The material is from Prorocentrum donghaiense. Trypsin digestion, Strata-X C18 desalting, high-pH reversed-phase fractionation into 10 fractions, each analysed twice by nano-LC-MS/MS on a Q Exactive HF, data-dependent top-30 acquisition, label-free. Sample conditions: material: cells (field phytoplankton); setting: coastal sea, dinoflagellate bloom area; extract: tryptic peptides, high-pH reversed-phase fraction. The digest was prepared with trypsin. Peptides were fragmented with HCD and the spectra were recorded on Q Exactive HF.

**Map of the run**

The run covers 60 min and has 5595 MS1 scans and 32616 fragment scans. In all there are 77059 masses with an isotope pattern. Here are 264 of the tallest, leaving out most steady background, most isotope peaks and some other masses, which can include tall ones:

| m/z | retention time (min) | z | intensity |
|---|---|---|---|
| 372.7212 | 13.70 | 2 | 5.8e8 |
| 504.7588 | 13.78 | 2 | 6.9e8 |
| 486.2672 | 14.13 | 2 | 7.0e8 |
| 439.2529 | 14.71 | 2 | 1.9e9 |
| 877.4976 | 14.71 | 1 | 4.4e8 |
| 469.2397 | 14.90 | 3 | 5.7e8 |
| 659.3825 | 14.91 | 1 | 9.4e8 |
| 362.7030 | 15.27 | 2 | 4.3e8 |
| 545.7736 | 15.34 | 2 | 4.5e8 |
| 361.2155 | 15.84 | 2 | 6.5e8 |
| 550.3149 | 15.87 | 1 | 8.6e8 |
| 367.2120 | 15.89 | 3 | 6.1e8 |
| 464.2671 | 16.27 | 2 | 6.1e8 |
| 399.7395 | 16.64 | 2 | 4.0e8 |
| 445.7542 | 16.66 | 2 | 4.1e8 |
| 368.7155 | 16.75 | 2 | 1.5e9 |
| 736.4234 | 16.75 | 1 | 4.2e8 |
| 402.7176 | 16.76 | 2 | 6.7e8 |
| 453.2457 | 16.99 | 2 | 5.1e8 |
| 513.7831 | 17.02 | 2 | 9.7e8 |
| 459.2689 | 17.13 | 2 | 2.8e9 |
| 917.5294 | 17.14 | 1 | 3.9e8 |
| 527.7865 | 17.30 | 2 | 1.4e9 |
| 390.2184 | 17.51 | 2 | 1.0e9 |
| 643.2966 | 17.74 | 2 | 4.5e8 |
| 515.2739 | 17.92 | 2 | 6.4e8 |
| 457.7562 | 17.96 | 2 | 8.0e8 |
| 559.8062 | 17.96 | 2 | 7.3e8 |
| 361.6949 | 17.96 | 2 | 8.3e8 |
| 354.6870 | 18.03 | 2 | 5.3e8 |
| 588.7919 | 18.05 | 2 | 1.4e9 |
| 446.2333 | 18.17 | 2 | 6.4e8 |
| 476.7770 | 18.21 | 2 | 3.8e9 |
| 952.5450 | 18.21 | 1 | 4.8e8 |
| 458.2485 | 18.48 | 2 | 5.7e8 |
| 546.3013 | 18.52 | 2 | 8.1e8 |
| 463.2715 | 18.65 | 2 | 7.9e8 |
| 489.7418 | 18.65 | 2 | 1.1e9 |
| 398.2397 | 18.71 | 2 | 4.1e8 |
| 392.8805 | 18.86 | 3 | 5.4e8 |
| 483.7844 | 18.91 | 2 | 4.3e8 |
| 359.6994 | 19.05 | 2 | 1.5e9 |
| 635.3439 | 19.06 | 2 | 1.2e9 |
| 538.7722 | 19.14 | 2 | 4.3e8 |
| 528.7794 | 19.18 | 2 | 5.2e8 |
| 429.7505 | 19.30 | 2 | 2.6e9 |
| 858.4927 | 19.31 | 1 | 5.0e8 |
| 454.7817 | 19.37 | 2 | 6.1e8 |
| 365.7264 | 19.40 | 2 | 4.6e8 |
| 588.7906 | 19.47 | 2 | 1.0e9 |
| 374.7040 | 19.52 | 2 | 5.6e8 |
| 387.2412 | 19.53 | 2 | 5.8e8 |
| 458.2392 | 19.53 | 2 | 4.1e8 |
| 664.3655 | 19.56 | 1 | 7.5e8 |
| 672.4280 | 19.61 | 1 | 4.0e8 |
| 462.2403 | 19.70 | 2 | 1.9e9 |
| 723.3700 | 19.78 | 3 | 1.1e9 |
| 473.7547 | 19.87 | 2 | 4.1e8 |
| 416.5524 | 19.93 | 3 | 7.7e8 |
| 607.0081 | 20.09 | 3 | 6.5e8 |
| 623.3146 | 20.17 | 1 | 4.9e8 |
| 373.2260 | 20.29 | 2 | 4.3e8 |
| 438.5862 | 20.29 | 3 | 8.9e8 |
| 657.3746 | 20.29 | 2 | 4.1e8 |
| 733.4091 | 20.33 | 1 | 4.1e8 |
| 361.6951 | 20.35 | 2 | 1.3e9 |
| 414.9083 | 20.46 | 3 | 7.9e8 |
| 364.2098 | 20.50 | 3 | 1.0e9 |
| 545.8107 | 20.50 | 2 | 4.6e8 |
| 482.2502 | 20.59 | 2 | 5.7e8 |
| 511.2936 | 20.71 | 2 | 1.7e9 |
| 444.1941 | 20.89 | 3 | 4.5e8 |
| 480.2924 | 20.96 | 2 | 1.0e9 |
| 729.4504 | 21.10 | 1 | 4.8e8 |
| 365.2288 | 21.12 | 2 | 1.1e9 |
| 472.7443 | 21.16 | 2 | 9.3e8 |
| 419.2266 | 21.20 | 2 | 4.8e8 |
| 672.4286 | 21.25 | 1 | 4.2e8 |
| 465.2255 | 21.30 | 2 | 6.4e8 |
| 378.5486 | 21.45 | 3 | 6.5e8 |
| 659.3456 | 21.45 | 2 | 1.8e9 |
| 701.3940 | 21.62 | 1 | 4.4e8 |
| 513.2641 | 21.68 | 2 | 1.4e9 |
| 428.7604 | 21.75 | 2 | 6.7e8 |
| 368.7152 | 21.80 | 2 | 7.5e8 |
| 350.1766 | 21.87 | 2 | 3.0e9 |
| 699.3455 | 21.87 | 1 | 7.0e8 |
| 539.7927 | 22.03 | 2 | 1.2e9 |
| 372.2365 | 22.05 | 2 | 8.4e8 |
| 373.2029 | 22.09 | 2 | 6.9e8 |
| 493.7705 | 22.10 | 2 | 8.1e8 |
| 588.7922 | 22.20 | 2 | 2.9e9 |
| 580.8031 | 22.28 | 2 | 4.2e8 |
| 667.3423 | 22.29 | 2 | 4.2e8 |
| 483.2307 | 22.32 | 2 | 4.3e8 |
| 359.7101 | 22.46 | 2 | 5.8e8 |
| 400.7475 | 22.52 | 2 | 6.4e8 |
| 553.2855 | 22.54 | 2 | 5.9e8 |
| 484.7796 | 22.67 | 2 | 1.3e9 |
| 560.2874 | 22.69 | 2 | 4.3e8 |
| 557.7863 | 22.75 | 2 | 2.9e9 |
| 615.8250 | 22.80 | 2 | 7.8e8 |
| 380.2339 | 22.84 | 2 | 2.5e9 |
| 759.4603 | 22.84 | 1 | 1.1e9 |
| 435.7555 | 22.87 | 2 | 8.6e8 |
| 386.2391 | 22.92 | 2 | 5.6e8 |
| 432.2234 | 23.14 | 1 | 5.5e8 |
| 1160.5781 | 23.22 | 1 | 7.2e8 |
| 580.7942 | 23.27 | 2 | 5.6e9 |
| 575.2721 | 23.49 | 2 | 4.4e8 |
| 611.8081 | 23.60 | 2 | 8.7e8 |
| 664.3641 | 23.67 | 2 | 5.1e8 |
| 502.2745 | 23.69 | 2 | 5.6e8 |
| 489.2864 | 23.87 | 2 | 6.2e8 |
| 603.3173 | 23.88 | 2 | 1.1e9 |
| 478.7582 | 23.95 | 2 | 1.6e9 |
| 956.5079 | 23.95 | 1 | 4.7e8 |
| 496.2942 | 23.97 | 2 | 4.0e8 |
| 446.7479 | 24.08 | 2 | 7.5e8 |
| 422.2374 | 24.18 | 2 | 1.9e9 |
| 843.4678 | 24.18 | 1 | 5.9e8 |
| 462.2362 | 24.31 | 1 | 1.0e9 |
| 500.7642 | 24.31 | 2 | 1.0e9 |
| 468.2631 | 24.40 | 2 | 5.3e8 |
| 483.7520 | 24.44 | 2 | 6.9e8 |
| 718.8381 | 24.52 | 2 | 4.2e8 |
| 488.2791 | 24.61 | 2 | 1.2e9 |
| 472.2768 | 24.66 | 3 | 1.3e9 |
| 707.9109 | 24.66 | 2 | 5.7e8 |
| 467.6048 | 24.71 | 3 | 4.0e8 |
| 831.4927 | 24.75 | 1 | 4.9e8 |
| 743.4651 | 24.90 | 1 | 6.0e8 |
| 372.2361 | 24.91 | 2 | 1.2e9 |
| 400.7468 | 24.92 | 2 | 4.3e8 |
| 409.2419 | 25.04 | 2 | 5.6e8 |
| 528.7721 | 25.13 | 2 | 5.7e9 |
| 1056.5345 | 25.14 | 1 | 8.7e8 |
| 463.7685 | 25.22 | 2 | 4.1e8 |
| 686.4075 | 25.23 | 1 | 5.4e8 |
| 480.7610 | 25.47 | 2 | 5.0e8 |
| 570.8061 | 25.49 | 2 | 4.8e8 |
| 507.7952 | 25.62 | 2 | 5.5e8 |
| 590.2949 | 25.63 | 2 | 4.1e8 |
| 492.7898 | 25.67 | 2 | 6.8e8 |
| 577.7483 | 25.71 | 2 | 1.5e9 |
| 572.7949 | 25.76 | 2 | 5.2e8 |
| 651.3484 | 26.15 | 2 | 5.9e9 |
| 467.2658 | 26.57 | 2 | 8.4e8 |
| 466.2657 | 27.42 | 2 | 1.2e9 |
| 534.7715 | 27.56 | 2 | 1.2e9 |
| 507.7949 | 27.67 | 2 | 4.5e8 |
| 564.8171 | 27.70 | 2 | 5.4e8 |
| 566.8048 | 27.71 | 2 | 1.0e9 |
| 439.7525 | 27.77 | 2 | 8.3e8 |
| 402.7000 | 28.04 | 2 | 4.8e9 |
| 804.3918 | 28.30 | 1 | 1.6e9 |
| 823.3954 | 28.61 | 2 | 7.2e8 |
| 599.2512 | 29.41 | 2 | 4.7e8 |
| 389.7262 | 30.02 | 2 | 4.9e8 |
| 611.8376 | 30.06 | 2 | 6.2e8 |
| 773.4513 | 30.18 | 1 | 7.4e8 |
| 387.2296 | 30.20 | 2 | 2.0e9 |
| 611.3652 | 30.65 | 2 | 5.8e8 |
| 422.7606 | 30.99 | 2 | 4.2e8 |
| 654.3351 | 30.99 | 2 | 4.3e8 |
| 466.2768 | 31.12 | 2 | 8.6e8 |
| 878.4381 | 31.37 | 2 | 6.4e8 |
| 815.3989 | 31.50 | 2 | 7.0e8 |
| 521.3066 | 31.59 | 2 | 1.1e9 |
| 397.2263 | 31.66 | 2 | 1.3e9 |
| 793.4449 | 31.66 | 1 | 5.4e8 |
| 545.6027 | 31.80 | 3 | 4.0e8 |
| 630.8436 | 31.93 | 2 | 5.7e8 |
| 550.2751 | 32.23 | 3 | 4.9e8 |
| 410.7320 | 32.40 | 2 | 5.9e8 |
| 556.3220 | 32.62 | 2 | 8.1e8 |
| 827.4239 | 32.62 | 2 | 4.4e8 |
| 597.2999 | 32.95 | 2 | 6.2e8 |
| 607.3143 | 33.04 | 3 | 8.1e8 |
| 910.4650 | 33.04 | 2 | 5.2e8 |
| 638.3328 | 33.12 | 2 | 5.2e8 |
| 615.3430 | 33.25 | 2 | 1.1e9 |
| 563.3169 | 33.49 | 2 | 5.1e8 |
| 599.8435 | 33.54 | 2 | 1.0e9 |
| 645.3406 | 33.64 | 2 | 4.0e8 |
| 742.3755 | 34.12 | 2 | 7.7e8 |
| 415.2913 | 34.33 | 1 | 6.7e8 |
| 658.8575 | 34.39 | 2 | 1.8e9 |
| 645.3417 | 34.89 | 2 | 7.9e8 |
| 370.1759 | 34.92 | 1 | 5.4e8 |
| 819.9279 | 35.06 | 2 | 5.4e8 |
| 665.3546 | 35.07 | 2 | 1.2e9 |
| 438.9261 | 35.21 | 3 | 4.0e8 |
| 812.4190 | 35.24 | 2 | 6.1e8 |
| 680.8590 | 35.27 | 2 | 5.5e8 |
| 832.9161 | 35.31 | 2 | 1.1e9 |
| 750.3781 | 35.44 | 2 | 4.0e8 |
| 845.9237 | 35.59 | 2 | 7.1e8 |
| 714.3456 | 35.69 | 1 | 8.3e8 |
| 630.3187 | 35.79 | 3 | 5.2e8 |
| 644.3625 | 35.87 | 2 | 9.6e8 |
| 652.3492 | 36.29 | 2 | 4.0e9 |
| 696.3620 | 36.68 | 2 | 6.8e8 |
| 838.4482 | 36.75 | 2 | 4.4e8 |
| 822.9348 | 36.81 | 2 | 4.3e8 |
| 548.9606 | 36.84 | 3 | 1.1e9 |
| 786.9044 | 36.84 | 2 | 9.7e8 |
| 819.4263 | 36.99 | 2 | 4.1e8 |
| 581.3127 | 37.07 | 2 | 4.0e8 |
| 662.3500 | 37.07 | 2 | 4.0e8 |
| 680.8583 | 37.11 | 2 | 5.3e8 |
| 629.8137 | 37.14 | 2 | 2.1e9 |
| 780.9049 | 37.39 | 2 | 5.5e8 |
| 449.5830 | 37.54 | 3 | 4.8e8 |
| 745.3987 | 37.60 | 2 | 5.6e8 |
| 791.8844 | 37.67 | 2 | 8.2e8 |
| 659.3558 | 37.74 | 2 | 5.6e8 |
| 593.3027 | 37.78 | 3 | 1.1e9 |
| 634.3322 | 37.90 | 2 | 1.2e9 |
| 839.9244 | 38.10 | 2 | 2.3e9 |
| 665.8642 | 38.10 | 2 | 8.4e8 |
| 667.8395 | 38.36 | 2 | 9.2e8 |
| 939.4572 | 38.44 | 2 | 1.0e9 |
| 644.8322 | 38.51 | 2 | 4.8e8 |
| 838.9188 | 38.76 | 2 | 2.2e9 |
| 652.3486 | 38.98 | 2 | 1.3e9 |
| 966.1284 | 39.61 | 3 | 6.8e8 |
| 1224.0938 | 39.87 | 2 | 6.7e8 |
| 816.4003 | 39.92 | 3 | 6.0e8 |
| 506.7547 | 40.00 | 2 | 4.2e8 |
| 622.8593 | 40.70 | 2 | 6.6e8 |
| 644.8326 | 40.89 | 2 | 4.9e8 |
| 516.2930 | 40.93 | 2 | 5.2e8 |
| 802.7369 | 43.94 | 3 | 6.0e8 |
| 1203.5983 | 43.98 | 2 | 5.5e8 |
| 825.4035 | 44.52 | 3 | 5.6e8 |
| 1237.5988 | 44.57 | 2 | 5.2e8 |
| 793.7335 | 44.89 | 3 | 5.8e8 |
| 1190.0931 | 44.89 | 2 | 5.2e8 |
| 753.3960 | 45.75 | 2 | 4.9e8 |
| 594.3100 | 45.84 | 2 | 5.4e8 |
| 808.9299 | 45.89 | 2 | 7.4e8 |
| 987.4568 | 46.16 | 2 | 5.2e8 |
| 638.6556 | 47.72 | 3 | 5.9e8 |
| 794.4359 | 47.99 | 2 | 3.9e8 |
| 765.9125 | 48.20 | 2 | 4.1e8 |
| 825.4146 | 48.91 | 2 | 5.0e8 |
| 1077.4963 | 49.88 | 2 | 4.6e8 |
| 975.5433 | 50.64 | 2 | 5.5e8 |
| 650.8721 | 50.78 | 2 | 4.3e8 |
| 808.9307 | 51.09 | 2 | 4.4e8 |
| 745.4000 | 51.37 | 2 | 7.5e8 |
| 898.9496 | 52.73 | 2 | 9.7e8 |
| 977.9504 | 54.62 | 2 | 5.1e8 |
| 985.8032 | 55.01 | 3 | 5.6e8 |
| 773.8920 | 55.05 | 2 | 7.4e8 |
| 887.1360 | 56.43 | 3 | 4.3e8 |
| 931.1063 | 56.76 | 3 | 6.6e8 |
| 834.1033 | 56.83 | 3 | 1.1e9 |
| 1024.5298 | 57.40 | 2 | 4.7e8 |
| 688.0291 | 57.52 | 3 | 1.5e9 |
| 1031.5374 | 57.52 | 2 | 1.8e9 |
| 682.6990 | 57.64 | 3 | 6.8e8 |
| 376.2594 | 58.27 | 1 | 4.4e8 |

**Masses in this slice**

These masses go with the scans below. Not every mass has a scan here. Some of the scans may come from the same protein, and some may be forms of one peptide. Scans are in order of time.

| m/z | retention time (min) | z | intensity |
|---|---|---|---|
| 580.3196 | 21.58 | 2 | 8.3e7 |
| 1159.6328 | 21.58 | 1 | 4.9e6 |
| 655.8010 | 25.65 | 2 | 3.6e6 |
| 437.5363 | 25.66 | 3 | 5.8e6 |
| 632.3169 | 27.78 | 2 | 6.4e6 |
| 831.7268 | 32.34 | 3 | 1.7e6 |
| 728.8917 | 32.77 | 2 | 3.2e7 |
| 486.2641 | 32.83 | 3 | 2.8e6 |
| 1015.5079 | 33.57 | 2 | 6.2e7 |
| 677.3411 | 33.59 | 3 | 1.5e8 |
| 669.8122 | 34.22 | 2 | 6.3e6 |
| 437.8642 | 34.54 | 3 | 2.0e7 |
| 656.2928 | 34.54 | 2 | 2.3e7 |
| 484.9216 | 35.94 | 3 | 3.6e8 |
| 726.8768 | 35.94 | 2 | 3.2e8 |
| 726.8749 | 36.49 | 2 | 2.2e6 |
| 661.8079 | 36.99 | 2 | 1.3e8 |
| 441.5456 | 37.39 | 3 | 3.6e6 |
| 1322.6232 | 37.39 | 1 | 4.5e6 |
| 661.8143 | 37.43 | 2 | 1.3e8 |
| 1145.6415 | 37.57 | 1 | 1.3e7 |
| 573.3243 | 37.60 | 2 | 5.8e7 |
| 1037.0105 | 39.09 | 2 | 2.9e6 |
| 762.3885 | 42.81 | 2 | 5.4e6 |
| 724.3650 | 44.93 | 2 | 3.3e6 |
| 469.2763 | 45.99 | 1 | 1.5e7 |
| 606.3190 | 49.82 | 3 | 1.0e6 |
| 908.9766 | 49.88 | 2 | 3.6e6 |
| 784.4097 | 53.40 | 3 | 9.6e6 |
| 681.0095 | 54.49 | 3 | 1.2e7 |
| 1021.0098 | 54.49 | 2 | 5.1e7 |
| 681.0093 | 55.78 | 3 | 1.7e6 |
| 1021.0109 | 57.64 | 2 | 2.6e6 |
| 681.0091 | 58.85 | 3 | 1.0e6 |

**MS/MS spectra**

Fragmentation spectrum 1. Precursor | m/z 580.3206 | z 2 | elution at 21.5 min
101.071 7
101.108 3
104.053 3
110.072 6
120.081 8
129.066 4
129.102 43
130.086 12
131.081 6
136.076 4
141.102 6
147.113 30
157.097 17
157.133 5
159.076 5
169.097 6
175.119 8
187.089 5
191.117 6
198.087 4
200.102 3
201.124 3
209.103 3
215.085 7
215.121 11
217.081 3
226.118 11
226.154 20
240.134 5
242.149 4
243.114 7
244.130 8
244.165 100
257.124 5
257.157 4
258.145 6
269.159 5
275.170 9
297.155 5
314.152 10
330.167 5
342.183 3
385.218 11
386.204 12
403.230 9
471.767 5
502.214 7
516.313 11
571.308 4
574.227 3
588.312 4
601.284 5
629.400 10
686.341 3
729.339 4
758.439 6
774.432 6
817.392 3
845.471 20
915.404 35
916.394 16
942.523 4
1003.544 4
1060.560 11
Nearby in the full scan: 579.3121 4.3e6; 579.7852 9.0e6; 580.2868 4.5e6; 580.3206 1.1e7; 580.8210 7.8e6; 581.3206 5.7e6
Ions assigned: [(101.071, "imm(Q)"), (101.108, "imm(K)"), (129.102, "a_2"), (130.086, "y_1-NH3"), (147.113, "y_1"), (157.097, "b_2"), (226.118, "b_3-H2O"), (244.130, "b_3"), (258.145, "y_2-NH3"), (275.170, "y_2"), (297.155, "b_4-H2O"), (330.167, "int. SEL"), (385.218, "y_3-H2O"), (386.204, "y_3-NH3"), (403.230, "y_3"), (516.313, "y_4"), (571.308, "parent-H2O++"), (629.400, "y_5"), (758.439, "y_6"), (845.471, "y_7"), (1003.544, "y_9"), (1060.560, "y_10")]
Ranking: {"VGSASELIQQK": "99%"}

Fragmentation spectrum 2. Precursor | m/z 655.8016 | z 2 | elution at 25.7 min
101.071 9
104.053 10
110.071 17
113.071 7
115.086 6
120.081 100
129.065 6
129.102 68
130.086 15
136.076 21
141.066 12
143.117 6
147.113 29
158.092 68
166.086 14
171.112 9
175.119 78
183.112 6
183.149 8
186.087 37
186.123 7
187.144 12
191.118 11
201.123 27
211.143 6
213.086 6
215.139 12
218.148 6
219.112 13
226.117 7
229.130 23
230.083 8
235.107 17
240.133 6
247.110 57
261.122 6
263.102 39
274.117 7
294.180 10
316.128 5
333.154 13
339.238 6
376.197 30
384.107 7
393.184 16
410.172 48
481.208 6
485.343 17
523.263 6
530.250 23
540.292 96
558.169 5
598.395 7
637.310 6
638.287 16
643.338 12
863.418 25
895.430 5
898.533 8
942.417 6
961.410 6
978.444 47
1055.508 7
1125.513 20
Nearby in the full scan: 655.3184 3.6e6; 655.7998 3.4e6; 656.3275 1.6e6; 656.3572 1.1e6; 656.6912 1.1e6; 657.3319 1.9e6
Ions assigned: [(104.053, "imm(M)"), (110.071, "imm(H)"), (120.081, "imm(F)"), (136.076, "imm(Y)"), (158.092, "a_2"), (175.119, "y_1"), (186.087, "b_2"), (191.118, "int. AF-CO"), (219.112, "int. AF"), (235.107, "int. FD-CO"), (263.102, "int. FD"), (316.128, "b_3-NH3"), (333.154, "b_3"), (481.208, "y_8-NH3++"), (530.250, "y_4"), (643.338, "y_5"), (863.418, "y_7"), (961.410, "y_8-NH3"), (978.444, "y_8"), (1125.513, "y_9")]
Ranking: {"NAFDGYIHSMR": "99%"}

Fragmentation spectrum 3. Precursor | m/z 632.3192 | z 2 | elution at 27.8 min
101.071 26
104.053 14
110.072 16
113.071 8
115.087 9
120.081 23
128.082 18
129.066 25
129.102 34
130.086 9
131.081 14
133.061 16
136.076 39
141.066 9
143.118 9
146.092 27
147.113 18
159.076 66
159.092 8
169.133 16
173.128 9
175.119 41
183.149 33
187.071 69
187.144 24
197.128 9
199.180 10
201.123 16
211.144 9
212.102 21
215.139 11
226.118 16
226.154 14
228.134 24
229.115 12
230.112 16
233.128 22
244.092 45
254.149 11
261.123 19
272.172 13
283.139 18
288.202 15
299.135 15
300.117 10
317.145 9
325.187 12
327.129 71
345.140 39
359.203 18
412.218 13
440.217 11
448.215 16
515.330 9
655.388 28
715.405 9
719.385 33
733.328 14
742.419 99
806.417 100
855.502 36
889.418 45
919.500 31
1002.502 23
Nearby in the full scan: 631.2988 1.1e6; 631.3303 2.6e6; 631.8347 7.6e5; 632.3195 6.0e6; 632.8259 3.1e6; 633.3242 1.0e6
Ions assigned: [(104.053, "imm(M)"), (159.076, "a_2"), (175.119, "y_1"), (187.071, "b_2"), (212.102, "int. AGT-H2O"), (230.112, "int. AGT"), (244.092, "b_3"), (288.202, "y_2"), (317.145, "a_4"), (327.129, "b_4-H2O"), (345.140, "b_4"), (440.217, "b_5-H2O"), (515.330, "y_4"), (655.388, "y_6-CH4SO"), (719.385, "y_6"), (742.419, "y_7-CH4SO"), (806.417, "y_7"), (855.502, "y_8-CH4SO"), (919.500, "y_8")]
Ranking: {"DAGTISGM(+15.99)NILR": "99%"}

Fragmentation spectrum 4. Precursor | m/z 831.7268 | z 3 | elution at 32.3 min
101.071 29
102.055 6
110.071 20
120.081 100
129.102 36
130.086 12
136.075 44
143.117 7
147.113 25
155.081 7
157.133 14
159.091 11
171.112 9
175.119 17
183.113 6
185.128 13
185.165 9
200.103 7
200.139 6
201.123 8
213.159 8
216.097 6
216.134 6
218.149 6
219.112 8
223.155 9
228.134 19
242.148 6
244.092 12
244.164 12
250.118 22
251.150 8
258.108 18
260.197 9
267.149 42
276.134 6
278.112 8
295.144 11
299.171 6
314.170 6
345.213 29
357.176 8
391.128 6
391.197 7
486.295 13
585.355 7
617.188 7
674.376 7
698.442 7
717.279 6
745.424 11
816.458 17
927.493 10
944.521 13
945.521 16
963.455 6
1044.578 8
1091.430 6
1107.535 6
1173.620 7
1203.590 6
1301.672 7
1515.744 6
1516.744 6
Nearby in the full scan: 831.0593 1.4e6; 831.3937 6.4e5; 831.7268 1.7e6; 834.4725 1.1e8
Ions assigned: [(101.071, "imm(Q)"), (102.055, "imm(E)"), (120.081, "imm(F)"), (129.102, "y_1-H2O"), (130.086, "y_1-NH3"), (136.075, "imm(Y)"), (147.113, "y_1"), (267.149, "a_2"), (295.144, "b_2"), (299.171, "int. VQA"), (345.213, "y_3"), (357.176, "int. VQE"), (391.128, "int. QDM(+15.99)"), (391.197, "int. YVQ"), (674.376, "y_6"), (745.424, "y_7"), (816.458, "y_8"), (927.493, "y_9-NH3"), (944.521, "y_9"), (945.521, "y_9 13C"), (1091.430, "b_8")]
Ranking: {"FFQDM(+15.99)QDYVQEVQAANSKPTK isolated at M+3": "45%", "FFQDM(+15.99)QDYVQEVQ(+0.98)AANSKPTK isolated at M+2": "30%", "FFQDM(+15.99)QDYVQ(+0.98)EVQAANSKPTK isolated at M+2": "15%"}
The extra dalton could be deamidation or an isotope peak.

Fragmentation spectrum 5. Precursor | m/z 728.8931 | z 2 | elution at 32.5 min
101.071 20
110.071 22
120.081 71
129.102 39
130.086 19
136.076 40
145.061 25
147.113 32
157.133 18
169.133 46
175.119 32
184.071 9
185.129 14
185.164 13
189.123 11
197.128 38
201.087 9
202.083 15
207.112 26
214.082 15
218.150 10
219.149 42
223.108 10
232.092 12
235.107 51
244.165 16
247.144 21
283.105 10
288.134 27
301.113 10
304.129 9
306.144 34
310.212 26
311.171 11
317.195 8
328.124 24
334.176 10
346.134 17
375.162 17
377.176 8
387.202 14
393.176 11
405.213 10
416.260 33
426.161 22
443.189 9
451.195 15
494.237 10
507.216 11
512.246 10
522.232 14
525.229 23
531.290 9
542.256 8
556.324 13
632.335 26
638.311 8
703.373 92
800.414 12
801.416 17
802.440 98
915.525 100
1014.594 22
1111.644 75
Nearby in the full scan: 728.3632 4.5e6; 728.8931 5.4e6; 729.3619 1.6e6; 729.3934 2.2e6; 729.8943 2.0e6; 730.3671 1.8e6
Ions assigned: [(145.061, "b_2"), (169.133, "int. PV-CO"), (175.119, "y_1"), (184.071, "int. SN-H2O"), (197.128, "int. PV"), (202.083, "int. SN"), (214.082, "b_3-H2O"), (232.092, "b_3"), (310.212, "int. PVL"), (311.171, "int. NPV"), (317.195, "y_3"), (328.124, "b_4-H2O"), (346.134, "b_4"), (416.260, "y_4"), (426.161, "b_5-NH3"), (443.189, "b_5"), (525.229, "b_6-NH3"), (531.290, "y_5"), (542.256, "b_6"), (556.324, "y_11++"), (632.335, "y_6"), (638.311, "b_7-NH3"), (703.373, "y_7"), (802.440, "y_8"), (915.525, "y_9"), (1014.594, "y_10"), (1111.644, "y_11")]
Ranking: {"SGSNPVLVATDVAAR": "99%"}

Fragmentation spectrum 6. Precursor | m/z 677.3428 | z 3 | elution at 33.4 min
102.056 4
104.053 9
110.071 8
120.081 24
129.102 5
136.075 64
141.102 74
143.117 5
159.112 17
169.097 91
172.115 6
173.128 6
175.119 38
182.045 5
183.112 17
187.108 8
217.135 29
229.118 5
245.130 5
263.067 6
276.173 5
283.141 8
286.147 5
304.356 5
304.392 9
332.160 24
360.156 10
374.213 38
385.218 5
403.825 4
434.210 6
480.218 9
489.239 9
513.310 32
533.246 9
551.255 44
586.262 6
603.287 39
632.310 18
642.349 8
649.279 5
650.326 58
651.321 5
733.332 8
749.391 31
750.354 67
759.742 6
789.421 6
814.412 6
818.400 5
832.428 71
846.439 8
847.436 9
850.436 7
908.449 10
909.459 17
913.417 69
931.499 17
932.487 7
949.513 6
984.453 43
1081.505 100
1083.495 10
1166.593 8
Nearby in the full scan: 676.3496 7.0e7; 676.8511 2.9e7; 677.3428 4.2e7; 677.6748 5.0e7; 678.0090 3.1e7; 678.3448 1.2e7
Ions assigned: [(102.056, "a_1"), (110.071, "imm(H)"), (120.081, "imm(F)"), (136.075, "imm(Y)"), (141.102, "int. PA-CO"), (169.097, "int. PA"), (175.119, "y_1"), (229.118, "b_2"), (286.147, "y_2-NH3"), (332.160, "int. PAY"), (374.213, "y_3"), (480.218, "b_4"), (489.239, "y_4"), (533.246, "b_5-H2O"), (551.255, "b_5"), (586.262, "y_5-NH3"), (603.287, "y_5"), (632.310, "b_6-H2O"), (650.326, "b_6"), (733.332, "y_6-NH3"), (749.391, "b_7"), (750.354, "y_6"), (832.428, "b_8-H2O"), (850.436, "b_8"), (913.417, "y_7"), (931.499, "b_9-H2O"), (932.487, "b_9-NH3"), (949.513, "b_9"), (984.453, "y_8"), (1081.505, "y_9")]
Ranking: {"EVNHAVVTVPAYFNDAQR": "99%"}

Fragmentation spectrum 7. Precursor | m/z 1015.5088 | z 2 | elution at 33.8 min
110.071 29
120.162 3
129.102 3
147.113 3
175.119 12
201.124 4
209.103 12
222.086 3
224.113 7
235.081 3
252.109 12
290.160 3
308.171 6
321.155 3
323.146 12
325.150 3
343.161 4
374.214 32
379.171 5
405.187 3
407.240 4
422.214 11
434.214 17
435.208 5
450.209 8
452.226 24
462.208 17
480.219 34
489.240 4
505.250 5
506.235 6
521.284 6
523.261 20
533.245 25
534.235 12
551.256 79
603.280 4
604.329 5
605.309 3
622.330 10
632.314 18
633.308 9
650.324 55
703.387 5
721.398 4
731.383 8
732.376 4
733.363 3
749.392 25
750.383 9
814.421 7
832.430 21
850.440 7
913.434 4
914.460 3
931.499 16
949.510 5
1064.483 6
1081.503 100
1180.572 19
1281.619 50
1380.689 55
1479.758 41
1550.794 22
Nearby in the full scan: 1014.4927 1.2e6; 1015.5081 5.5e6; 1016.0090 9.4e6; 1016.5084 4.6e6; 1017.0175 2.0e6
Same neutral mass as scan 6, in a different charge state and at about the same time. Recurring here: scan 6's b_7, b_8, b_9, y_1, y_3, y_4, y_5 and y_9.
Ions assigned: [(110.071, "imm(H)"), (175.119, "y_1"), (201.124, "a_2"), (209.103, "int. HA"), (224.113, "int. NH-CO"), (252.109, "int. NH"), (308.171, "int. HAV"), (323.146, "int. NHA"), (325.150, "b_3-H2O"), (343.161, "b_3"), (374.214, "y_3"), (407.240, "int. HAVV"), (422.214, "int. VNHA"), (452.226, "a_4"), (462.208, "b_4-H2O"), (480.219, "b_4"), (489.240, "y_4"), (523.261, "a_5"), (533.245, "b_5-H2O"), (551.256, "b_5"), (603.280, "y_5"), (622.330, "a_6"), (632.314, "b_6-H2O"), (650.324, "b_6"), (721.398, "a_7"), (731.383, "b_7-H2O"), (749.392, "b_7"), (832.430, "b_8-H2O"), (850.440, "b_8"), (931.499, "b_9-H2O"), (949.510, "b_9"), (1064.483, "y_9-NH3"), (1081.503, "y_9"), (1180.572, "y_10"), (1281.619, "y_11"), (1380.689, "y_12"), (1479.758, "y_13"), (1550.794, "y_14")]
Ranking: {"EVNHAVVTVPAYFNDAQR": "99%"}

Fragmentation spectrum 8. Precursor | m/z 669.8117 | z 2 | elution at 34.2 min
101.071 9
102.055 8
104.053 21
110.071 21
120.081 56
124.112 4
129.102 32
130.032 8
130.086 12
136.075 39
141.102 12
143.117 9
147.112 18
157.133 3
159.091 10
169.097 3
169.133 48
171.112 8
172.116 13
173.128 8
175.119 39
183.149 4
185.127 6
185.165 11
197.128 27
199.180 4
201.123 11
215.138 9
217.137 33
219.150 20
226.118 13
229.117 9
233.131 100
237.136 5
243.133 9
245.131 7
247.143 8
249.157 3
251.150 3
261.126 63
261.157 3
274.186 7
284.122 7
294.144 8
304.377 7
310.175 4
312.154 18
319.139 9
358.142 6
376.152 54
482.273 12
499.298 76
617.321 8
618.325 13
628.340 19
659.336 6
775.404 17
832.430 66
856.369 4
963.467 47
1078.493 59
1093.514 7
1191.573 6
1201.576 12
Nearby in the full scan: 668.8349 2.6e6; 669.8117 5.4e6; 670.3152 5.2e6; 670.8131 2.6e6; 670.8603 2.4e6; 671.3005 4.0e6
Ions assigned: [(101.071, "imm(Q)"), (102.055, "imm(E)"), (104.053, "imm(M)"), (120.081, "imm(F)"), (175.119, "y_1"), (197.128, "b_2-CH4SO"), (201.123, "int. LD-CO"), (226.118, "int. PQ"), (229.117, "int. LD"), (233.131, "a_2"), (261.126, "b_2"), (274.186, "y_2"), (312.154, "b_3-CH4SO"), (358.142, "b_3-H2O"), (376.152, "b_3"), (482.273, "y_4-NH3"), (499.298, "y_4"), (628.340, "y_5"), (775.404, "y_6"), (832.430, "y_7"), (963.467, "y_8"), (1078.493, "y_9"), (1191.573, "y_10")]
Ranking: {"M(+15.99)LDMGFEPQVR": "99%"}

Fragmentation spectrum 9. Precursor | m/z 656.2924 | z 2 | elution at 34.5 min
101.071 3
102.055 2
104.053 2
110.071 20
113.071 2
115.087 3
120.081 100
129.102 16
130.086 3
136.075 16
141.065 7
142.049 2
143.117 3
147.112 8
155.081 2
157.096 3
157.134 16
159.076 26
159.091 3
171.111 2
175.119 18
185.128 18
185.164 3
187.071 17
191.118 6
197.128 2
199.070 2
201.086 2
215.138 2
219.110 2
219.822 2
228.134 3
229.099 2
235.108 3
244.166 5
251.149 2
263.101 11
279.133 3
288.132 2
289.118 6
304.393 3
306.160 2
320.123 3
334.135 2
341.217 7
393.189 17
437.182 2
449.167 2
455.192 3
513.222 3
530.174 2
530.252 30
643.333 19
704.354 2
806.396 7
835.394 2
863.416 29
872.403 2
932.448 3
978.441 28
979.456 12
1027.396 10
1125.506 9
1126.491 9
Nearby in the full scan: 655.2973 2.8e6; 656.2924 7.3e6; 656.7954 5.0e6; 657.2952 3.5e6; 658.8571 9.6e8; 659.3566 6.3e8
Relative to scan 2, this peptide measures about 0.98 Da heavier. Shared peaks include that scan's y_1, y_4, y_5, y_7, y_8 and y_9. Shifted by that mass: scan 2's b_2 to 187.071, b_3 to 334.135.
Ions assigned: [(104.053, "imm(M)"), (110.071, "imm(H)"), (120.081, "imm(F)"), (136.075, "imm(Y)"), (159.076, "a_2"), (175.119, "y_1"), (187.071, "b_2"), (191.118, "int. AF-CO"), (219.110, "int. AF"), (235.108, "int. FD-CO"), (251.149, "int. IH"), (263.101, "int. FD"), (306.160, "y_2"), (320.123, "int. FDG"), (334.135, "b_3"), (393.189, "y_3"), (449.167, "b_4"), (513.222, "y_4-NH3"), (530.252, "y_4"), (643.333, "y_5"), (806.396, "y_6"), (863.416, "y_7"), (978.441, "y_8"), (1125.506, "y_9")]
Ranking: {"N(+0.98)AFDGYIHSMR": "98%"}

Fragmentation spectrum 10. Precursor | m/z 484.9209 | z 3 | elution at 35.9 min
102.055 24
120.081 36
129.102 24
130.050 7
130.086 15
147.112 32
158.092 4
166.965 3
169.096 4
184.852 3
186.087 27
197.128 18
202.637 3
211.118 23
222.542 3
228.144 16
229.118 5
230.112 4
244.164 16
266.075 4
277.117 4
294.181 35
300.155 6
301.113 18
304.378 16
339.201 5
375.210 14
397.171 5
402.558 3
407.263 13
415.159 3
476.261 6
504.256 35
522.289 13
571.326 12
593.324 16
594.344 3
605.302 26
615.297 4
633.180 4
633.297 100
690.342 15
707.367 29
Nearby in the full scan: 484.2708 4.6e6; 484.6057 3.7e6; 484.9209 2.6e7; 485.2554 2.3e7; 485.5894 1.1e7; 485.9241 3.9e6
Ions assigned: [(102.055, "imm(E)"), (120.081, "imm(F)"), (129.102, "y_1-H2O"), (130.086, "y_1-NH3"), (147.112, "y_1"), (158.092, "int. NA-CO"), (186.087, "int. NA"), (211.118, "b_2-NH3"), (228.144, "b_2"), (229.118, "int. DL"), (277.117, "int. FE"), (294.181, "y_2"), (300.155, "int. ADL"), (301.113, "int. NAD"), (375.210, "b_3"), (407.263, "y_3"), (476.261, "a_4"), (504.256, "b_4"), (522.289, "y_4"), (593.324, "y_5"), (605.302, "a_5"), (633.297, "b_5"), (690.342, "y_6-NH3"), (707.367, "y_6")]
Ranking: {"ARFEEINADLFK": "99%"}

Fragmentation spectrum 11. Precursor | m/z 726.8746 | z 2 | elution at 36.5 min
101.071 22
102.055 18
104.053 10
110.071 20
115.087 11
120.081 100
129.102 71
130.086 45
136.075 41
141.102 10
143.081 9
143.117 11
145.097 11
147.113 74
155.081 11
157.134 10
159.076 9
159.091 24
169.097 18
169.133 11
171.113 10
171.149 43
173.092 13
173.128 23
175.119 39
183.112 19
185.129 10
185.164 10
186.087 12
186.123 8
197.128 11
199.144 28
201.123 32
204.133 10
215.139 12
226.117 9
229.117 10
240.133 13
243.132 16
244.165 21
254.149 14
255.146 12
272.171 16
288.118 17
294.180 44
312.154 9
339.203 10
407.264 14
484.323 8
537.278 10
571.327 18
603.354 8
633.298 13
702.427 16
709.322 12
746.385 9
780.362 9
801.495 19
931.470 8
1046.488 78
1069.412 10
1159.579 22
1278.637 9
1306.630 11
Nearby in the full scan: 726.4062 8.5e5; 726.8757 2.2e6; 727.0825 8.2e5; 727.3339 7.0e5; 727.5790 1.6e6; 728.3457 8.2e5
The same neutral mass as scan 10, in a different charge state. Recurring here: scan 10's b_5, y_1, y_2 and y_3.
Ions assigned: [(102.055, "imm(E)"), (120.081, "imm(F)"), (129.102, "y_1-H2O"), (130.086, "y_1-NH3"), (147.113, "y_1"), (294.180, "y_2"), (407.264, "y_3"), (633.298, "b_5"), (746.385, "b_6"), (931.470, "b_8"), (1046.488, "b_9"), (1159.579, "b_10"), (1278.637, "a_11"), (1306.630, "b_11")]
Ranking: {"ARFEEINADLFK": "98%"}

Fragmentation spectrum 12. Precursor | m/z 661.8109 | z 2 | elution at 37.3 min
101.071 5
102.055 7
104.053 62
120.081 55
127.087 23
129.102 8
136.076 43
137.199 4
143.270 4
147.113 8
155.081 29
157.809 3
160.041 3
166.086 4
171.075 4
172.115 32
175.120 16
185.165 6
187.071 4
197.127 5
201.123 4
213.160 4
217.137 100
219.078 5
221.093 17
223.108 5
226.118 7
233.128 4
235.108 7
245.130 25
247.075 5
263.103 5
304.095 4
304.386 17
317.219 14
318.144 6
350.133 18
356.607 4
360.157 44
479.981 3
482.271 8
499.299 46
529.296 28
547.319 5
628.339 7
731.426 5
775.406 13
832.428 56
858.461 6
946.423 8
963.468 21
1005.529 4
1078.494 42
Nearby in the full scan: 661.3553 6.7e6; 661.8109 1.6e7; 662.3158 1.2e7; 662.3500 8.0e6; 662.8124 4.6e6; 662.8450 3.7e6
Relative to scan 8, the neutral mass is about 16.00 Da lighter. Recurring here: that scan's y_1, y_4, y_5, y_6, y_7, y_8 and y_9. Moved by the same mass: that scan's b_2 to 245.130, b_3 to 360.157.
Ions assigned: [(101.071, "imm(Q)"), (102.055, "imm(E)"), (104.053, "imm(M)"), (120.081, "imm(F)"), (175.120, "y_1"), (217.137, "a_2"), (219.078, "int. DM-CO"), (226.118, "int. PQ"), (245.130, "b_2"), (247.075, "int. DM"), (304.095, "int. DMG"), (360.157, "b_3"), (482.271, "y_4-NH3"), (499.299, "y_4"), (628.339, "y_5"), (775.406, "y_6"), (832.428, "y_7"), (963.468, "y_8"), (1078.494, "y_9")]
Ranking: {"MLDMGFEPQVR": "90%"}

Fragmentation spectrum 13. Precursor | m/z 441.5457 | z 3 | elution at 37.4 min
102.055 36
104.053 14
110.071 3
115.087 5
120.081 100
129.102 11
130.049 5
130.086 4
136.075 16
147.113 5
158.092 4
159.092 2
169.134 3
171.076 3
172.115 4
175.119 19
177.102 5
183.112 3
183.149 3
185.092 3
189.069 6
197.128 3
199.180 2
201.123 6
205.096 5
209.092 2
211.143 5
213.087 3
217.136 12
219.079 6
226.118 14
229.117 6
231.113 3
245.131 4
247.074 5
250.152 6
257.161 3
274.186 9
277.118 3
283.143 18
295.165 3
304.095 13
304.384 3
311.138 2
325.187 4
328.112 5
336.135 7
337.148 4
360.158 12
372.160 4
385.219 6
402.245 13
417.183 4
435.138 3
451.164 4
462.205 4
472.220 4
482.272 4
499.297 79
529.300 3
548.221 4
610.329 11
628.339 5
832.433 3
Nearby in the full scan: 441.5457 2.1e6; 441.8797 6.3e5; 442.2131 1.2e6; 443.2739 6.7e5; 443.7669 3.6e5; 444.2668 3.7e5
The same neutral mass as scan 12, in a different charge state and at about the same time. Recurring here: scan 12's b_2, b_3, y_1, y_4, y_5 and y_7.
Ions assigned: [(102.055, "imm(E)"), (104.053, "imm(M)"), (120.081, "imm(F)"), (158.092, "y_1-NH3"), (175.119, "y_1"), (177.102, "int. GF-CO"), (189.069, "int. MG"), (201.123, "int. LD-CO"), (205.096, "int. GF"), (217.136, "a_2"), (219.079, "int. DM-CO"), (226.118, "int. PQ"), (229.117, "int. LD"), (245.131, "b_2"), (247.074, "int. DM"), (250.152, "y_4++"), (257.161, "y_2-NH3"), (274.186, "y_2"), (277.118, "int. FE"), (304.095, "int. DMG"), (325.187, "int. PQV"), (336.135, "int. MGF"), (360.158, "b_3"), (385.219, "y_3-NH3"), (402.245, "y_3"), (417.183, "int. LDMG"), (451.164, "int. DMGF"), (482.272, "y_4-NH3"), (499.297, "y_4"), (548.221, "b_5"), (610.329, "y_5-H2O"), (628.339, "y_5"), (832.433, "y_7")]
Ranking: {"MLDMGFEPQVR": "99%"}

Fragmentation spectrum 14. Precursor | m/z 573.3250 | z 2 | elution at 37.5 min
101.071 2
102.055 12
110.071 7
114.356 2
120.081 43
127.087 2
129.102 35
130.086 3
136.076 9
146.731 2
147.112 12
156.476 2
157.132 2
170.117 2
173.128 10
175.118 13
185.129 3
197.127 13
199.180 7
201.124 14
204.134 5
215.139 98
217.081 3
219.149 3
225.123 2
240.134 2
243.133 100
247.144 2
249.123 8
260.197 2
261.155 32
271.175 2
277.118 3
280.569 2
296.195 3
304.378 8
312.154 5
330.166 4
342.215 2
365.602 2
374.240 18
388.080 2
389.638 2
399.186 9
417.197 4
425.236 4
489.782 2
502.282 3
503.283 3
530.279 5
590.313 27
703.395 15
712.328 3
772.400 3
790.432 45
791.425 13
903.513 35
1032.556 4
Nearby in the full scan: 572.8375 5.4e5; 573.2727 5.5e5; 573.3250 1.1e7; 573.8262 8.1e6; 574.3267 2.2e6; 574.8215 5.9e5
Ions assigned: [(102.055, "imm(E)"), (129.102, "y_1-H2O"), (130.086, "y_1-NH3"), (147.112, "y_1"), (173.128, "int. IS-CO"), (201.124, "int. IS"), (204.134, "y_2"), (215.139, "a_2"), (217.081, "int. SE"), (225.123, "b_2-H2O"), (243.133, "b_2"), (261.155, "y_3"), (312.154, "int. EIS-H2O"), (330.166, "int. EIS"), (374.240, "y_4"), (417.197, "int. SLSE"), (425.236, "b_4-H2O"), (503.283, "y_5"), (590.313, "y_6"), (703.395, "y_7"), (772.400, "b_7"), (790.432, "y_8"), (903.513, "y_9"), (1032.556, "y_10")]
Ranking: {"LEISLSEIGGK": "99%"}

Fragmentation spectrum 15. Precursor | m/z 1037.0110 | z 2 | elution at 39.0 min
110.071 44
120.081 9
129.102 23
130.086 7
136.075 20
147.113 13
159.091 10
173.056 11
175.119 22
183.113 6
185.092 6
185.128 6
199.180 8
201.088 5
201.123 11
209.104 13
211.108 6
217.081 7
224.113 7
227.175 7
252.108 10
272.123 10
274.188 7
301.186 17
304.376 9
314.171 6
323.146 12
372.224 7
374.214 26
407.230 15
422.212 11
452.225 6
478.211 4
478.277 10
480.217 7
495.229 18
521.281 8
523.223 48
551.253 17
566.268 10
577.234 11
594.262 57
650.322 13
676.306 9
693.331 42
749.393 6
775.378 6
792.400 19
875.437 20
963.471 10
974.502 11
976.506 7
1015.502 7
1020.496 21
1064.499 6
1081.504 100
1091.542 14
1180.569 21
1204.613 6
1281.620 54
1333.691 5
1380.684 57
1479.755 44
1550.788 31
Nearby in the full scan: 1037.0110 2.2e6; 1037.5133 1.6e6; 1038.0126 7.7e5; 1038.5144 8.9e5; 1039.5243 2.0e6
Relative to scan 6, the neutral mass is about 43.00 Da heavier. Shared peaks include scan 6's y_1, y_3 and y_9. Moved by the same mass: that scan's b_2 to 272.123, b_4 to 523.223, b_5 to 594.262, b_6 to 693.331, b_7 to 792.400.
Ions assigned: [(110.071, "imm(H)"), (120.081, "imm(F)"), (136.075, "imm(Y)"), (173.056, "b_1"), (175.119, "y_1"), (183.113, "int. VT-H2O"), (201.123, "int. VT"), (209.104, "int. HA"), (224.113, "int. NH-CO"), (252.108, "int. NH"), (272.123, "b_2"), (323.146, "int. NHA"), (374.214, "y_3"), (422.212, "int. VNHA"), (495.229, "a_4"), (523.223, "b_4"), (566.268, "a_5"), (577.234, "b_5-NH3"), (594.262, "b_5"), (676.306, "b_6-NH3"), (693.331, "b_6"), (775.378, "b_7-NH3"), (792.400, "b_7"), (875.437, "b_8-H2O"), (974.502, "b_9-H2O"), (1081.504, "y_9"), (1180.569, "y_10"), (1281.620, "y_11"), (1380.684, "y_12"), (1479.755, "y_13"), (1550.788, "y_14")]
Ranking: {"(+43.01)-EVNHAVVTVPAYFNDAQR": "90%"}

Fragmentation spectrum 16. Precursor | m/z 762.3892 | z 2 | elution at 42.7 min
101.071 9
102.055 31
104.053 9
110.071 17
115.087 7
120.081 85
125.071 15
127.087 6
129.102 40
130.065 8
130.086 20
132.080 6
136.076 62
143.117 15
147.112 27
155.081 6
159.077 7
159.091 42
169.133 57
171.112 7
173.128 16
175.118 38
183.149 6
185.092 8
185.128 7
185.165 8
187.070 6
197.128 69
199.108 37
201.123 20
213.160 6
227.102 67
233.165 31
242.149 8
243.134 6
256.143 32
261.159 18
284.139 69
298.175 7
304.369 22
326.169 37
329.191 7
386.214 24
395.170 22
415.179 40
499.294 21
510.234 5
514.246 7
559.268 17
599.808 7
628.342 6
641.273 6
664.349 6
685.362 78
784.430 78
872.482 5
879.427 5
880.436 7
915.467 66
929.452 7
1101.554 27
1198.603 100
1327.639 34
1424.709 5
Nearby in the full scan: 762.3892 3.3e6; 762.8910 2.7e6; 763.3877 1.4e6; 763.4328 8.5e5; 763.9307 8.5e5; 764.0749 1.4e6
Ions assigned: [(102.055, "imm(E)"), (104.053, "imm(M)"), (127.087, "int. GP-CO"), (143.117, "int. LG-CO"), (155.081, "int. GP"), (159.077, "int. GE-CO"), (159.091, "imm(W)"), (169.133, "a_2"), (171.112, "int. LG"), (175.118, "y_1"), (187.070, "int. GE"), (197.128, "b_2"), (199.108, "int. PE-CO"), (227.102, "int. PE"), (243.134, "int. EL"), (256.143, "int. PW-CO"), (284.139, "int. PW"), (298.175, "a_3"), (326.169, "b_3"), (329.191, "y_3"), (386.214, "y_4"), (415.179, "int. PWM"), (499.294, "y_5"), (510.234, "int. PEPW"), (514.246, "int. PWMV"), (599.808, "y_11++"), (628.342, "y_6"), (641.273, "int. PEPWM"), (685.362, "y_7"), (784.430, "y_8"), (915.467, "y_9"), (1101.554, "y_10"), (1198.603, "y_11"), (1327.639, "y_12"), (1424.709, "y_13")]
Ranking: {"VPEPWMVGELGPGR": "99%"}

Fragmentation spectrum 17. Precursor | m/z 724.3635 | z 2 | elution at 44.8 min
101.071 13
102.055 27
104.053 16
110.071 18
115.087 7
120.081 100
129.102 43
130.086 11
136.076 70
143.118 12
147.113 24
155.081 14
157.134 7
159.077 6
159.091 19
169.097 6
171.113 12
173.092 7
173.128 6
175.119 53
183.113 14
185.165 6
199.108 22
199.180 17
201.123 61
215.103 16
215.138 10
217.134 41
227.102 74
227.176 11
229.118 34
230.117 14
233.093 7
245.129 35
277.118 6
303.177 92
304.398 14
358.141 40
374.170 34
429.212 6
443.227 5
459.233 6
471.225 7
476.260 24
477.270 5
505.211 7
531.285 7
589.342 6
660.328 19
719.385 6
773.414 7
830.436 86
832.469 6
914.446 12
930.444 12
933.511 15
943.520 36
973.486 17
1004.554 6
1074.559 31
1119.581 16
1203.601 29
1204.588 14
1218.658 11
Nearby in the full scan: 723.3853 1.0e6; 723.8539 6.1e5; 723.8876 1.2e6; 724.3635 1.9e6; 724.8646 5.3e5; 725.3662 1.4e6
Ions assigned: [(101.071, "imm(Q)"), (102.055, "imm(E)"), (104.053, "imm(M)"), (120.081, "imm(F)"), (143.118, "int. IG-CO"), (171.113, "int. IG"), (175.119, "y_1"), (199.108, "int. PE-CO"), (201.123, "int. LD-CO"), (217.134, "a_2"), (227.102, "int. PE"), (229.118, "int. LD"), (245.129, "b_2"), (303.177, "y_2"), (358.141, "int. PEM"), (374.170, "b_3"), (471.225, "int. PEMI"), (505.211, "b_4"), (531.285, "y_4"), (660.328, "y_5"), (773.414, "y_6"), (830.436, "y_7"), (943.520, "y_8"), (1074.559, "y_9"), (1203.601, "y_10")]
Ranking: {"FPEMIGIELDQR": "99%"}

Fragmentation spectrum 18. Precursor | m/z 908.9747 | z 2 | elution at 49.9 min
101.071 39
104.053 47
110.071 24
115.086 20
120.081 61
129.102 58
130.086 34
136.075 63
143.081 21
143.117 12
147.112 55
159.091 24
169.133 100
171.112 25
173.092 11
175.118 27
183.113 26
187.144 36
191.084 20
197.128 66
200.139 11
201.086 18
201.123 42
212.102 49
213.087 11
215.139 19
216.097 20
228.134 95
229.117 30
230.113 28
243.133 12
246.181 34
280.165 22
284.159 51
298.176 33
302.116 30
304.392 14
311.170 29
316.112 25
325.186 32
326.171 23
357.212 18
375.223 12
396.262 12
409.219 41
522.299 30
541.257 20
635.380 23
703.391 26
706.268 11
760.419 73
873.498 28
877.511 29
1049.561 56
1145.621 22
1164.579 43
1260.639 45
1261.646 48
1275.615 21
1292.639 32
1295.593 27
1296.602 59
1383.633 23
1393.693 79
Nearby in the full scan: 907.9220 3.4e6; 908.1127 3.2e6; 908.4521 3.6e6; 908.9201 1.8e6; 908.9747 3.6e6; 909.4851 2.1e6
Ions assigned: [(101.071, "imm(Q)"), (120.081, "imm(F)"), (175.118, "y_1"), (200.139, "a_2"), (228.134, "b_2"), (280.165, "int. PVT-H2O"), (298.176, "int. PVT"), (311.170, "int. NPV"), (325.186, "b_3"), (409.219, "y_3"), (522.299, "y_4"), (541.257, "int. PVTQD"), (635.380, "y_5"), (877.511, "y_7"), (1049.561, "y_9"), (1164.579, "y_10"), (1275.615, "y_11-NH3"), (1292.639, "y_11"), (1393.693, "y_12")]
Ranking: {"LNPVTQDGDLELIFSR": "99%"}

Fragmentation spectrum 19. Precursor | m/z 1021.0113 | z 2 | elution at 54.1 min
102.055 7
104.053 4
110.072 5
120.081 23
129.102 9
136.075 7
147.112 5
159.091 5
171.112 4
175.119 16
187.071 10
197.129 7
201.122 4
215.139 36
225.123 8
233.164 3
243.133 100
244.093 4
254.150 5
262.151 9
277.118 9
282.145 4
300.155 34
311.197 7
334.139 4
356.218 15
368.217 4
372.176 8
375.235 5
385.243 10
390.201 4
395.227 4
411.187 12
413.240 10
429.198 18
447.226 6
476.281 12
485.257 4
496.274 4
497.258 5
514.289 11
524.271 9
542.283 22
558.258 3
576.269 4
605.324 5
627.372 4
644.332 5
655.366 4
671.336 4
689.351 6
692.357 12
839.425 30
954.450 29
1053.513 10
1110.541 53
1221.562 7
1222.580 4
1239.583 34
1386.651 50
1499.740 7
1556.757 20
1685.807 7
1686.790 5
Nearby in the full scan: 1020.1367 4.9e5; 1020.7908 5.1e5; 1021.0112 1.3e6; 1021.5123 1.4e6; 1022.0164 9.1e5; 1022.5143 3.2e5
Ions assigned: [(102.055, "imm(E)"), (120.081, "imm(F)"), (171.112, "int. GL"), (175.119, "y_1"), (187.071, "int. EG"), (201.122, "int. LS"), (215.139, "a_2"), (225.123, "b_2-H2O"), (243.133, "b_2"), (262.151, "y_2"), (277.118, "int. FE"), (282.145, "int. IEG-H2O"), (300.155, "int. IEG"), (334.139, "int. FEG"), (356.218, "b_3"), (372.176, "int. EIE"), (375.235, "y_3"), (390.201, "int. LFE"), (413.240, "int. IEGL"), (429.198, "int. EIEG"), (447.226, "int. EGLF"), (476.281, "y_4"), (485.257, "b_4"), (514.289, "a_5"), (524.271, "b_5-H2O"), (542.283, "b_5"), (605.324, "y_5"), (627.372, "a_6"), (655.366, "b_6"), (692.357, "y_6"), (839.425, "y_7"), (954.450, "y_8"), (1053.513, "y_9"), (1110.541, "y_10"), (1221.562, "y_11-H2O"), (1239.583, "y_11"), (1386.651, "y_12"), (1499.740, "y_13"), (1556.757, "y_14"), (1685.807, "y_15")]
Ranking: {"IEIEGLFEGVDFSETLSR": "99%"}

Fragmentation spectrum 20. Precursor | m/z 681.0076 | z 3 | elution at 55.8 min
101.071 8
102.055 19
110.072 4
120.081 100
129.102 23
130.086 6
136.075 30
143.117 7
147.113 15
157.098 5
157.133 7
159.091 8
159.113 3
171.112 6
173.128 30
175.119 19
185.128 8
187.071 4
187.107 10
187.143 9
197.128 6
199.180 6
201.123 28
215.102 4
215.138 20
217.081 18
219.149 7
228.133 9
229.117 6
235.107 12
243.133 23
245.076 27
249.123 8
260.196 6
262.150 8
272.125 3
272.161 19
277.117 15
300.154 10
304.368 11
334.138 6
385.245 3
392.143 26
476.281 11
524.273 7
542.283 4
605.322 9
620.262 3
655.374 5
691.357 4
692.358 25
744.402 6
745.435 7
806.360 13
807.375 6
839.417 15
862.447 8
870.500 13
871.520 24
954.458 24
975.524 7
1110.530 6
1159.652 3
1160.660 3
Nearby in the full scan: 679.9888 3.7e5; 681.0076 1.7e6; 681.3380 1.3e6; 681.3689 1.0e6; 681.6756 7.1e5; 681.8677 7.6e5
The same neutral mass as scan 19, in a different charge state, but 2 min later. Recurring here: that scan's y_1, y_2, y_4, y_5, y_6, y_7, y_8 and y_10.
Ions assigned: [(102.055, "imm(E)"), (120.081, "imm(F)"), (175.119, "y_1"), (215.138, "a_2"), (243.133, "b_2"), (262.150, "y_2"), (272.125, "int. GVD"), (300.154, "int. IEG"), (334.138, "int. FEG"), (476.281, "y_4"), (524.273, "b_5-H2O"), (542.283, "b_5"), (605.322, "y_5"), (655.374, "b_6"), (692.358, "y_6"), (839.417, "y_7"), (954.458, "y_8"), (1110.530, "y_10")]
Ranking: {"IEIEGLFEGVDFSETLSR": "99%"}

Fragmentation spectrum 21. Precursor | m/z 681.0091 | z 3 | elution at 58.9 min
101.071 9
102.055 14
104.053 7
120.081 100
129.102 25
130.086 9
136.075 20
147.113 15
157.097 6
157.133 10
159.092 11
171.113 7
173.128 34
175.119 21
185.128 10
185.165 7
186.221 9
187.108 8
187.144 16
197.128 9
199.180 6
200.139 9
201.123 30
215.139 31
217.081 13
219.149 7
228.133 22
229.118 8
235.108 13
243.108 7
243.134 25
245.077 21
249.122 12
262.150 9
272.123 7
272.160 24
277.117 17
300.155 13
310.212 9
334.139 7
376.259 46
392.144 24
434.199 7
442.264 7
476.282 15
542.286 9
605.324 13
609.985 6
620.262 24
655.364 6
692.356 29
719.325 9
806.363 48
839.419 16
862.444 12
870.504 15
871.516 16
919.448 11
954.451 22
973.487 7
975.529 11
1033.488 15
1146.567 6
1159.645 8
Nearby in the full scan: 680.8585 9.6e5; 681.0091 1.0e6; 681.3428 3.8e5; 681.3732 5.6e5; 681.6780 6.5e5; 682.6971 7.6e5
The same neutral mass as scan 19, in a different charge state, but 5 min later. The peaks in common include that scan's b_6, y_1, y_2, y_4, y_5, y_6, y_7 and y_8.
Ions assigned: [(102.055, "imm(E)"), (120.081, "imm(F)"), (175.119, "y_1"), (215.139, "a_2"), (243.134, "b_2"), (262.150, "y_2"), (272.123, "int. GVD"), (300.155, "int. IEG"), (334.139, "int. FEG"), (476.282, "y_4"), (542.286, "b_5"), (605.324, "y_5"), (655.364, "b_6"), (692.356, "y_6"), (839.419, "y_7"), (954.451, "y_8")]
Ranking: {"IEIEGLFEGVDFSETLSR": "99%"}

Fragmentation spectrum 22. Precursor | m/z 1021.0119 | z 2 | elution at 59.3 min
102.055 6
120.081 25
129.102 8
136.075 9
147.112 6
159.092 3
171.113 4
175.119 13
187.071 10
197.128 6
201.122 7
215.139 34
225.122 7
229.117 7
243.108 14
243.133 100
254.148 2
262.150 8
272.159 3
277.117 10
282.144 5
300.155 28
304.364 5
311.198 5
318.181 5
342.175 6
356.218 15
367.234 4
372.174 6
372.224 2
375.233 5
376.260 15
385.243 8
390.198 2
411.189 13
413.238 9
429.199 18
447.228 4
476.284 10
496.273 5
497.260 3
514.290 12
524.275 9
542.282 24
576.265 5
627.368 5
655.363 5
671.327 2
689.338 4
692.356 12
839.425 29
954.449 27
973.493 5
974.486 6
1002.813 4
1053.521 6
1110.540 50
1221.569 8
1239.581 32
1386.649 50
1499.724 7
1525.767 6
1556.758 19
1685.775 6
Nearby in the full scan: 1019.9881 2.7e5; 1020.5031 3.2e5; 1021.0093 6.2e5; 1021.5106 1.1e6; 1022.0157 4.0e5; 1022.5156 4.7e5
The same precursor as scan 19, but 5 min later. Recurring here: that scan's y_7, y_8, y_9, y_10, y_11, y_12, y_13 and y_14.
Ions assigned: [(102.055, "imm(E)"), (120.081, "imm(F)"), (171.113, "int. GL"), (175.119, "y_1"), (187.071, "int. EG"), (201.122, "int. LS"), (215.139, "a_2"), (225.122, "b_2-H2O"), (243.133, "b_2"), (262.150, "y_2"), (277.117, "int. FE"), (282.144, "int. IEG-H2O"), (300.155, "int. IEG"), (318.181, "int. GLF"), (356.218, "b_3"), (372.174, "int. EIE"), (375.233, "y_3"), (413.238, "int. IEGL"), (429.199, "int. EIEG"), (476.284, "y_4"), (514.290, "a_5"), (524.275, "b_5-H2O"), (542.282, "b_5"), (627.368, "a_6"), (655.363, "b_6"), (692.356, "y_6"), (839.425, "y_7"), (954.449, "y_8"), (1053.521, "y_9"), (1110.540, "y_10"), (1221.569, "y_11-H2O"), (1239.581, "y_11"), (1386.649, "y_12"), (1499.724, "y_13"), (1556.758, "y_14")]
Ranking: {"IEIEGLFEGVDFSETLSR": "99%"}

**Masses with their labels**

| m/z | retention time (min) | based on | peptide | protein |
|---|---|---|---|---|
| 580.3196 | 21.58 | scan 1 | VGSASELIQQK | RNA helicase (A0ABN9U1S2) |
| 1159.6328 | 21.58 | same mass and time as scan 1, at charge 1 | VGSASELIQQK | RNA helicase (A0ABN9U1S2) |
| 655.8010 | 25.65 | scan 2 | NAFDGYIHSMR | Uncharacterized protein (A0ABN9V9W4) |
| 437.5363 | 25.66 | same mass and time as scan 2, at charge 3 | NAFDGYIHSMR | Uncharacterized protein (A0ABN9V9W4) |
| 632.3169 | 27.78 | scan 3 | DAGTISGM(+15.99)NILR | Uncharacterized protein (A0ABN9V9W4) |
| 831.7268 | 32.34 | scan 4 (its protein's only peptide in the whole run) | FFQDM(+15.99)QDYVQEVQAANSKPTK isolated at M+3 (uncertain) | hydroxymethylbilane synthase (A0ABN9RB04) (rests on one peptide) |
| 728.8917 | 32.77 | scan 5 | SGSNPVLVATDVAAR | RNA helicase (A0ABN9U1S2) |
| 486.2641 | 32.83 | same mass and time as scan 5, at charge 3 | SGSNPVLVATDVAAR | RNA helicase (A0ABN9U1S2) |
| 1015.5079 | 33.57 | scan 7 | EVNHAVVTVPAYFNDAQR | Uncharacterized protein (A0ABN9V9W4) |
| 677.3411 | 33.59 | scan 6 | EVNHAVVTVPAYFNDAQR | Uncharacterized protein (A0ABN9V9W4) |
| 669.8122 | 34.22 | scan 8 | M(+15.99)LDMGFEPQVR | RNA helicase (A0ABN9U1S2) |
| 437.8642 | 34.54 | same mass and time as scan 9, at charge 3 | N(+0.98)AFDGYIHSMR | Uncharacterized protein (A0ABN9V9W4) |
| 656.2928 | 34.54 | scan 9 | N(+0.98)AFDGYIHSMR | Uncharacterized protein (A0ABN9V9W4) |
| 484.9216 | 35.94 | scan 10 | ARFEEINADLFK | Uncharacterized protein (A0ABN9V9W4) |
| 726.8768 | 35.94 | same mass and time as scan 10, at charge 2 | ARFEEINADLFK | Uncharacterized protein (A0ABN9V9W4) |
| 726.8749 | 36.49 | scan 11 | ARFEEINADLFK | Uncharacterized protein (A0ABN9V9W4) |
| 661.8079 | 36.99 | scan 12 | MLDMGFEPQVR | RNA helicase (A0ABN9U1S2) |
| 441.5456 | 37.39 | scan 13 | MLDMGFEPQVR | RNA helicase (A0ABN9U1S2) |
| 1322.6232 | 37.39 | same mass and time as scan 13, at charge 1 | MLDMGFEPQVR | RNA helicase (A0ABN9U1S2) |
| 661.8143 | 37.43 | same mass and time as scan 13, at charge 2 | MLDMGFEPQVR | RNA helicase (A0ABN9U1S2) |
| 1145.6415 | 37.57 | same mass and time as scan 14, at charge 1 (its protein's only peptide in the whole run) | LEISLSEIGGK | hydroxymethylbilane synthase (A0ABN9RB04) (rests on one peptide) |
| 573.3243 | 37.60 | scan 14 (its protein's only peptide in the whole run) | LEISLSEIGGK | hydroxymethylbilane synthase (A0ABN9RB04) (rests on one peptide) |
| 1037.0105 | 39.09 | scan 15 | (+43.01)-EVNHAVVTVPAYFNDAQR | Uncharacterized protein (A0ABN9V9W4) |
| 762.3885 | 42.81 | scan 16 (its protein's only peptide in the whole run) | VPEPWMVGELGPGR | protein-ribulosamine 3-kinase (A0ABN9PX19) (rests on one peptide) |
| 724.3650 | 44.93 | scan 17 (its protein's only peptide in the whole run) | FPEMIGIELDQR | rRNA adenine N(6)-methyltransferase (A0ABN9TP21) (rests on one peptide) |
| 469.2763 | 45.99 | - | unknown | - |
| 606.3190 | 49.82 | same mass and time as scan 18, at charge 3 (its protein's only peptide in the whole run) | LNPVTQDGDLELIFSR | Peptidyl-prolyl cis-trans isomerase (A0ABN9QNX2) (rests on one peptide) |
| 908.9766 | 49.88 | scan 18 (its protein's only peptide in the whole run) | LNPVTQDGDLELIFSR | Peptidyl-prolyl cis-trans isomerase (A0ABN9QNX2) (rests on one peptide) |
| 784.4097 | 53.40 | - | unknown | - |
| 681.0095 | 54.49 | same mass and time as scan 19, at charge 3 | IEIEGLFEGVDFSETLSR | Uncharacterized protein (A0ABN9V9W4) |
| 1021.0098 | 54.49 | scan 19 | IEIEGLFEGVDFSETLSR | Uncharacterized protein (A0ABN9V9W4) |
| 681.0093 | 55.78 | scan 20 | IEIEGLFEGVDFSETLSR | Uncharacterized protein (A0ABN9V9W4) |
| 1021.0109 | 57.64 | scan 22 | IEIEGLFEGVDFSETLSR | Uncharacterized protein (A0ABN9V9W4) |
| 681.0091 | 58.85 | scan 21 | IEIEGLFEGVDFSETLSR | Uncharacterized protein (A0ABN9V9W4) |

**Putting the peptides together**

- Scans 1, 5, 8, 12 and 13: 3 peptides of RNA helicase (PCOR1329_LOCUS44222, A0ABN9U1S2, Prorocentrum cordatum). These scans cover residues 199-209, 257-267 and 340-354 of its 407 residues.
- Scans 2, 3, 6, 7, 9, 10, 11, 15, 19, 20, 21 and 22: 5 peptides of Uncharacterized protein (PCOR1329_LOCUS55976, A0ABN9V9W4, Prorocentrum cordatum). These scans cover residues 162-179, 184-195, 304-333 and 559-569 of its 1576 residues.
- Scans 4 and 14: 2 peptides of hydroxymethylbilane synthase (PCOR1329_LOCUS19190, A0ABN9RB04, Prorocentrum cordatum). These scans cover residues 180-190 and 2810-2830 of its 2833 residues.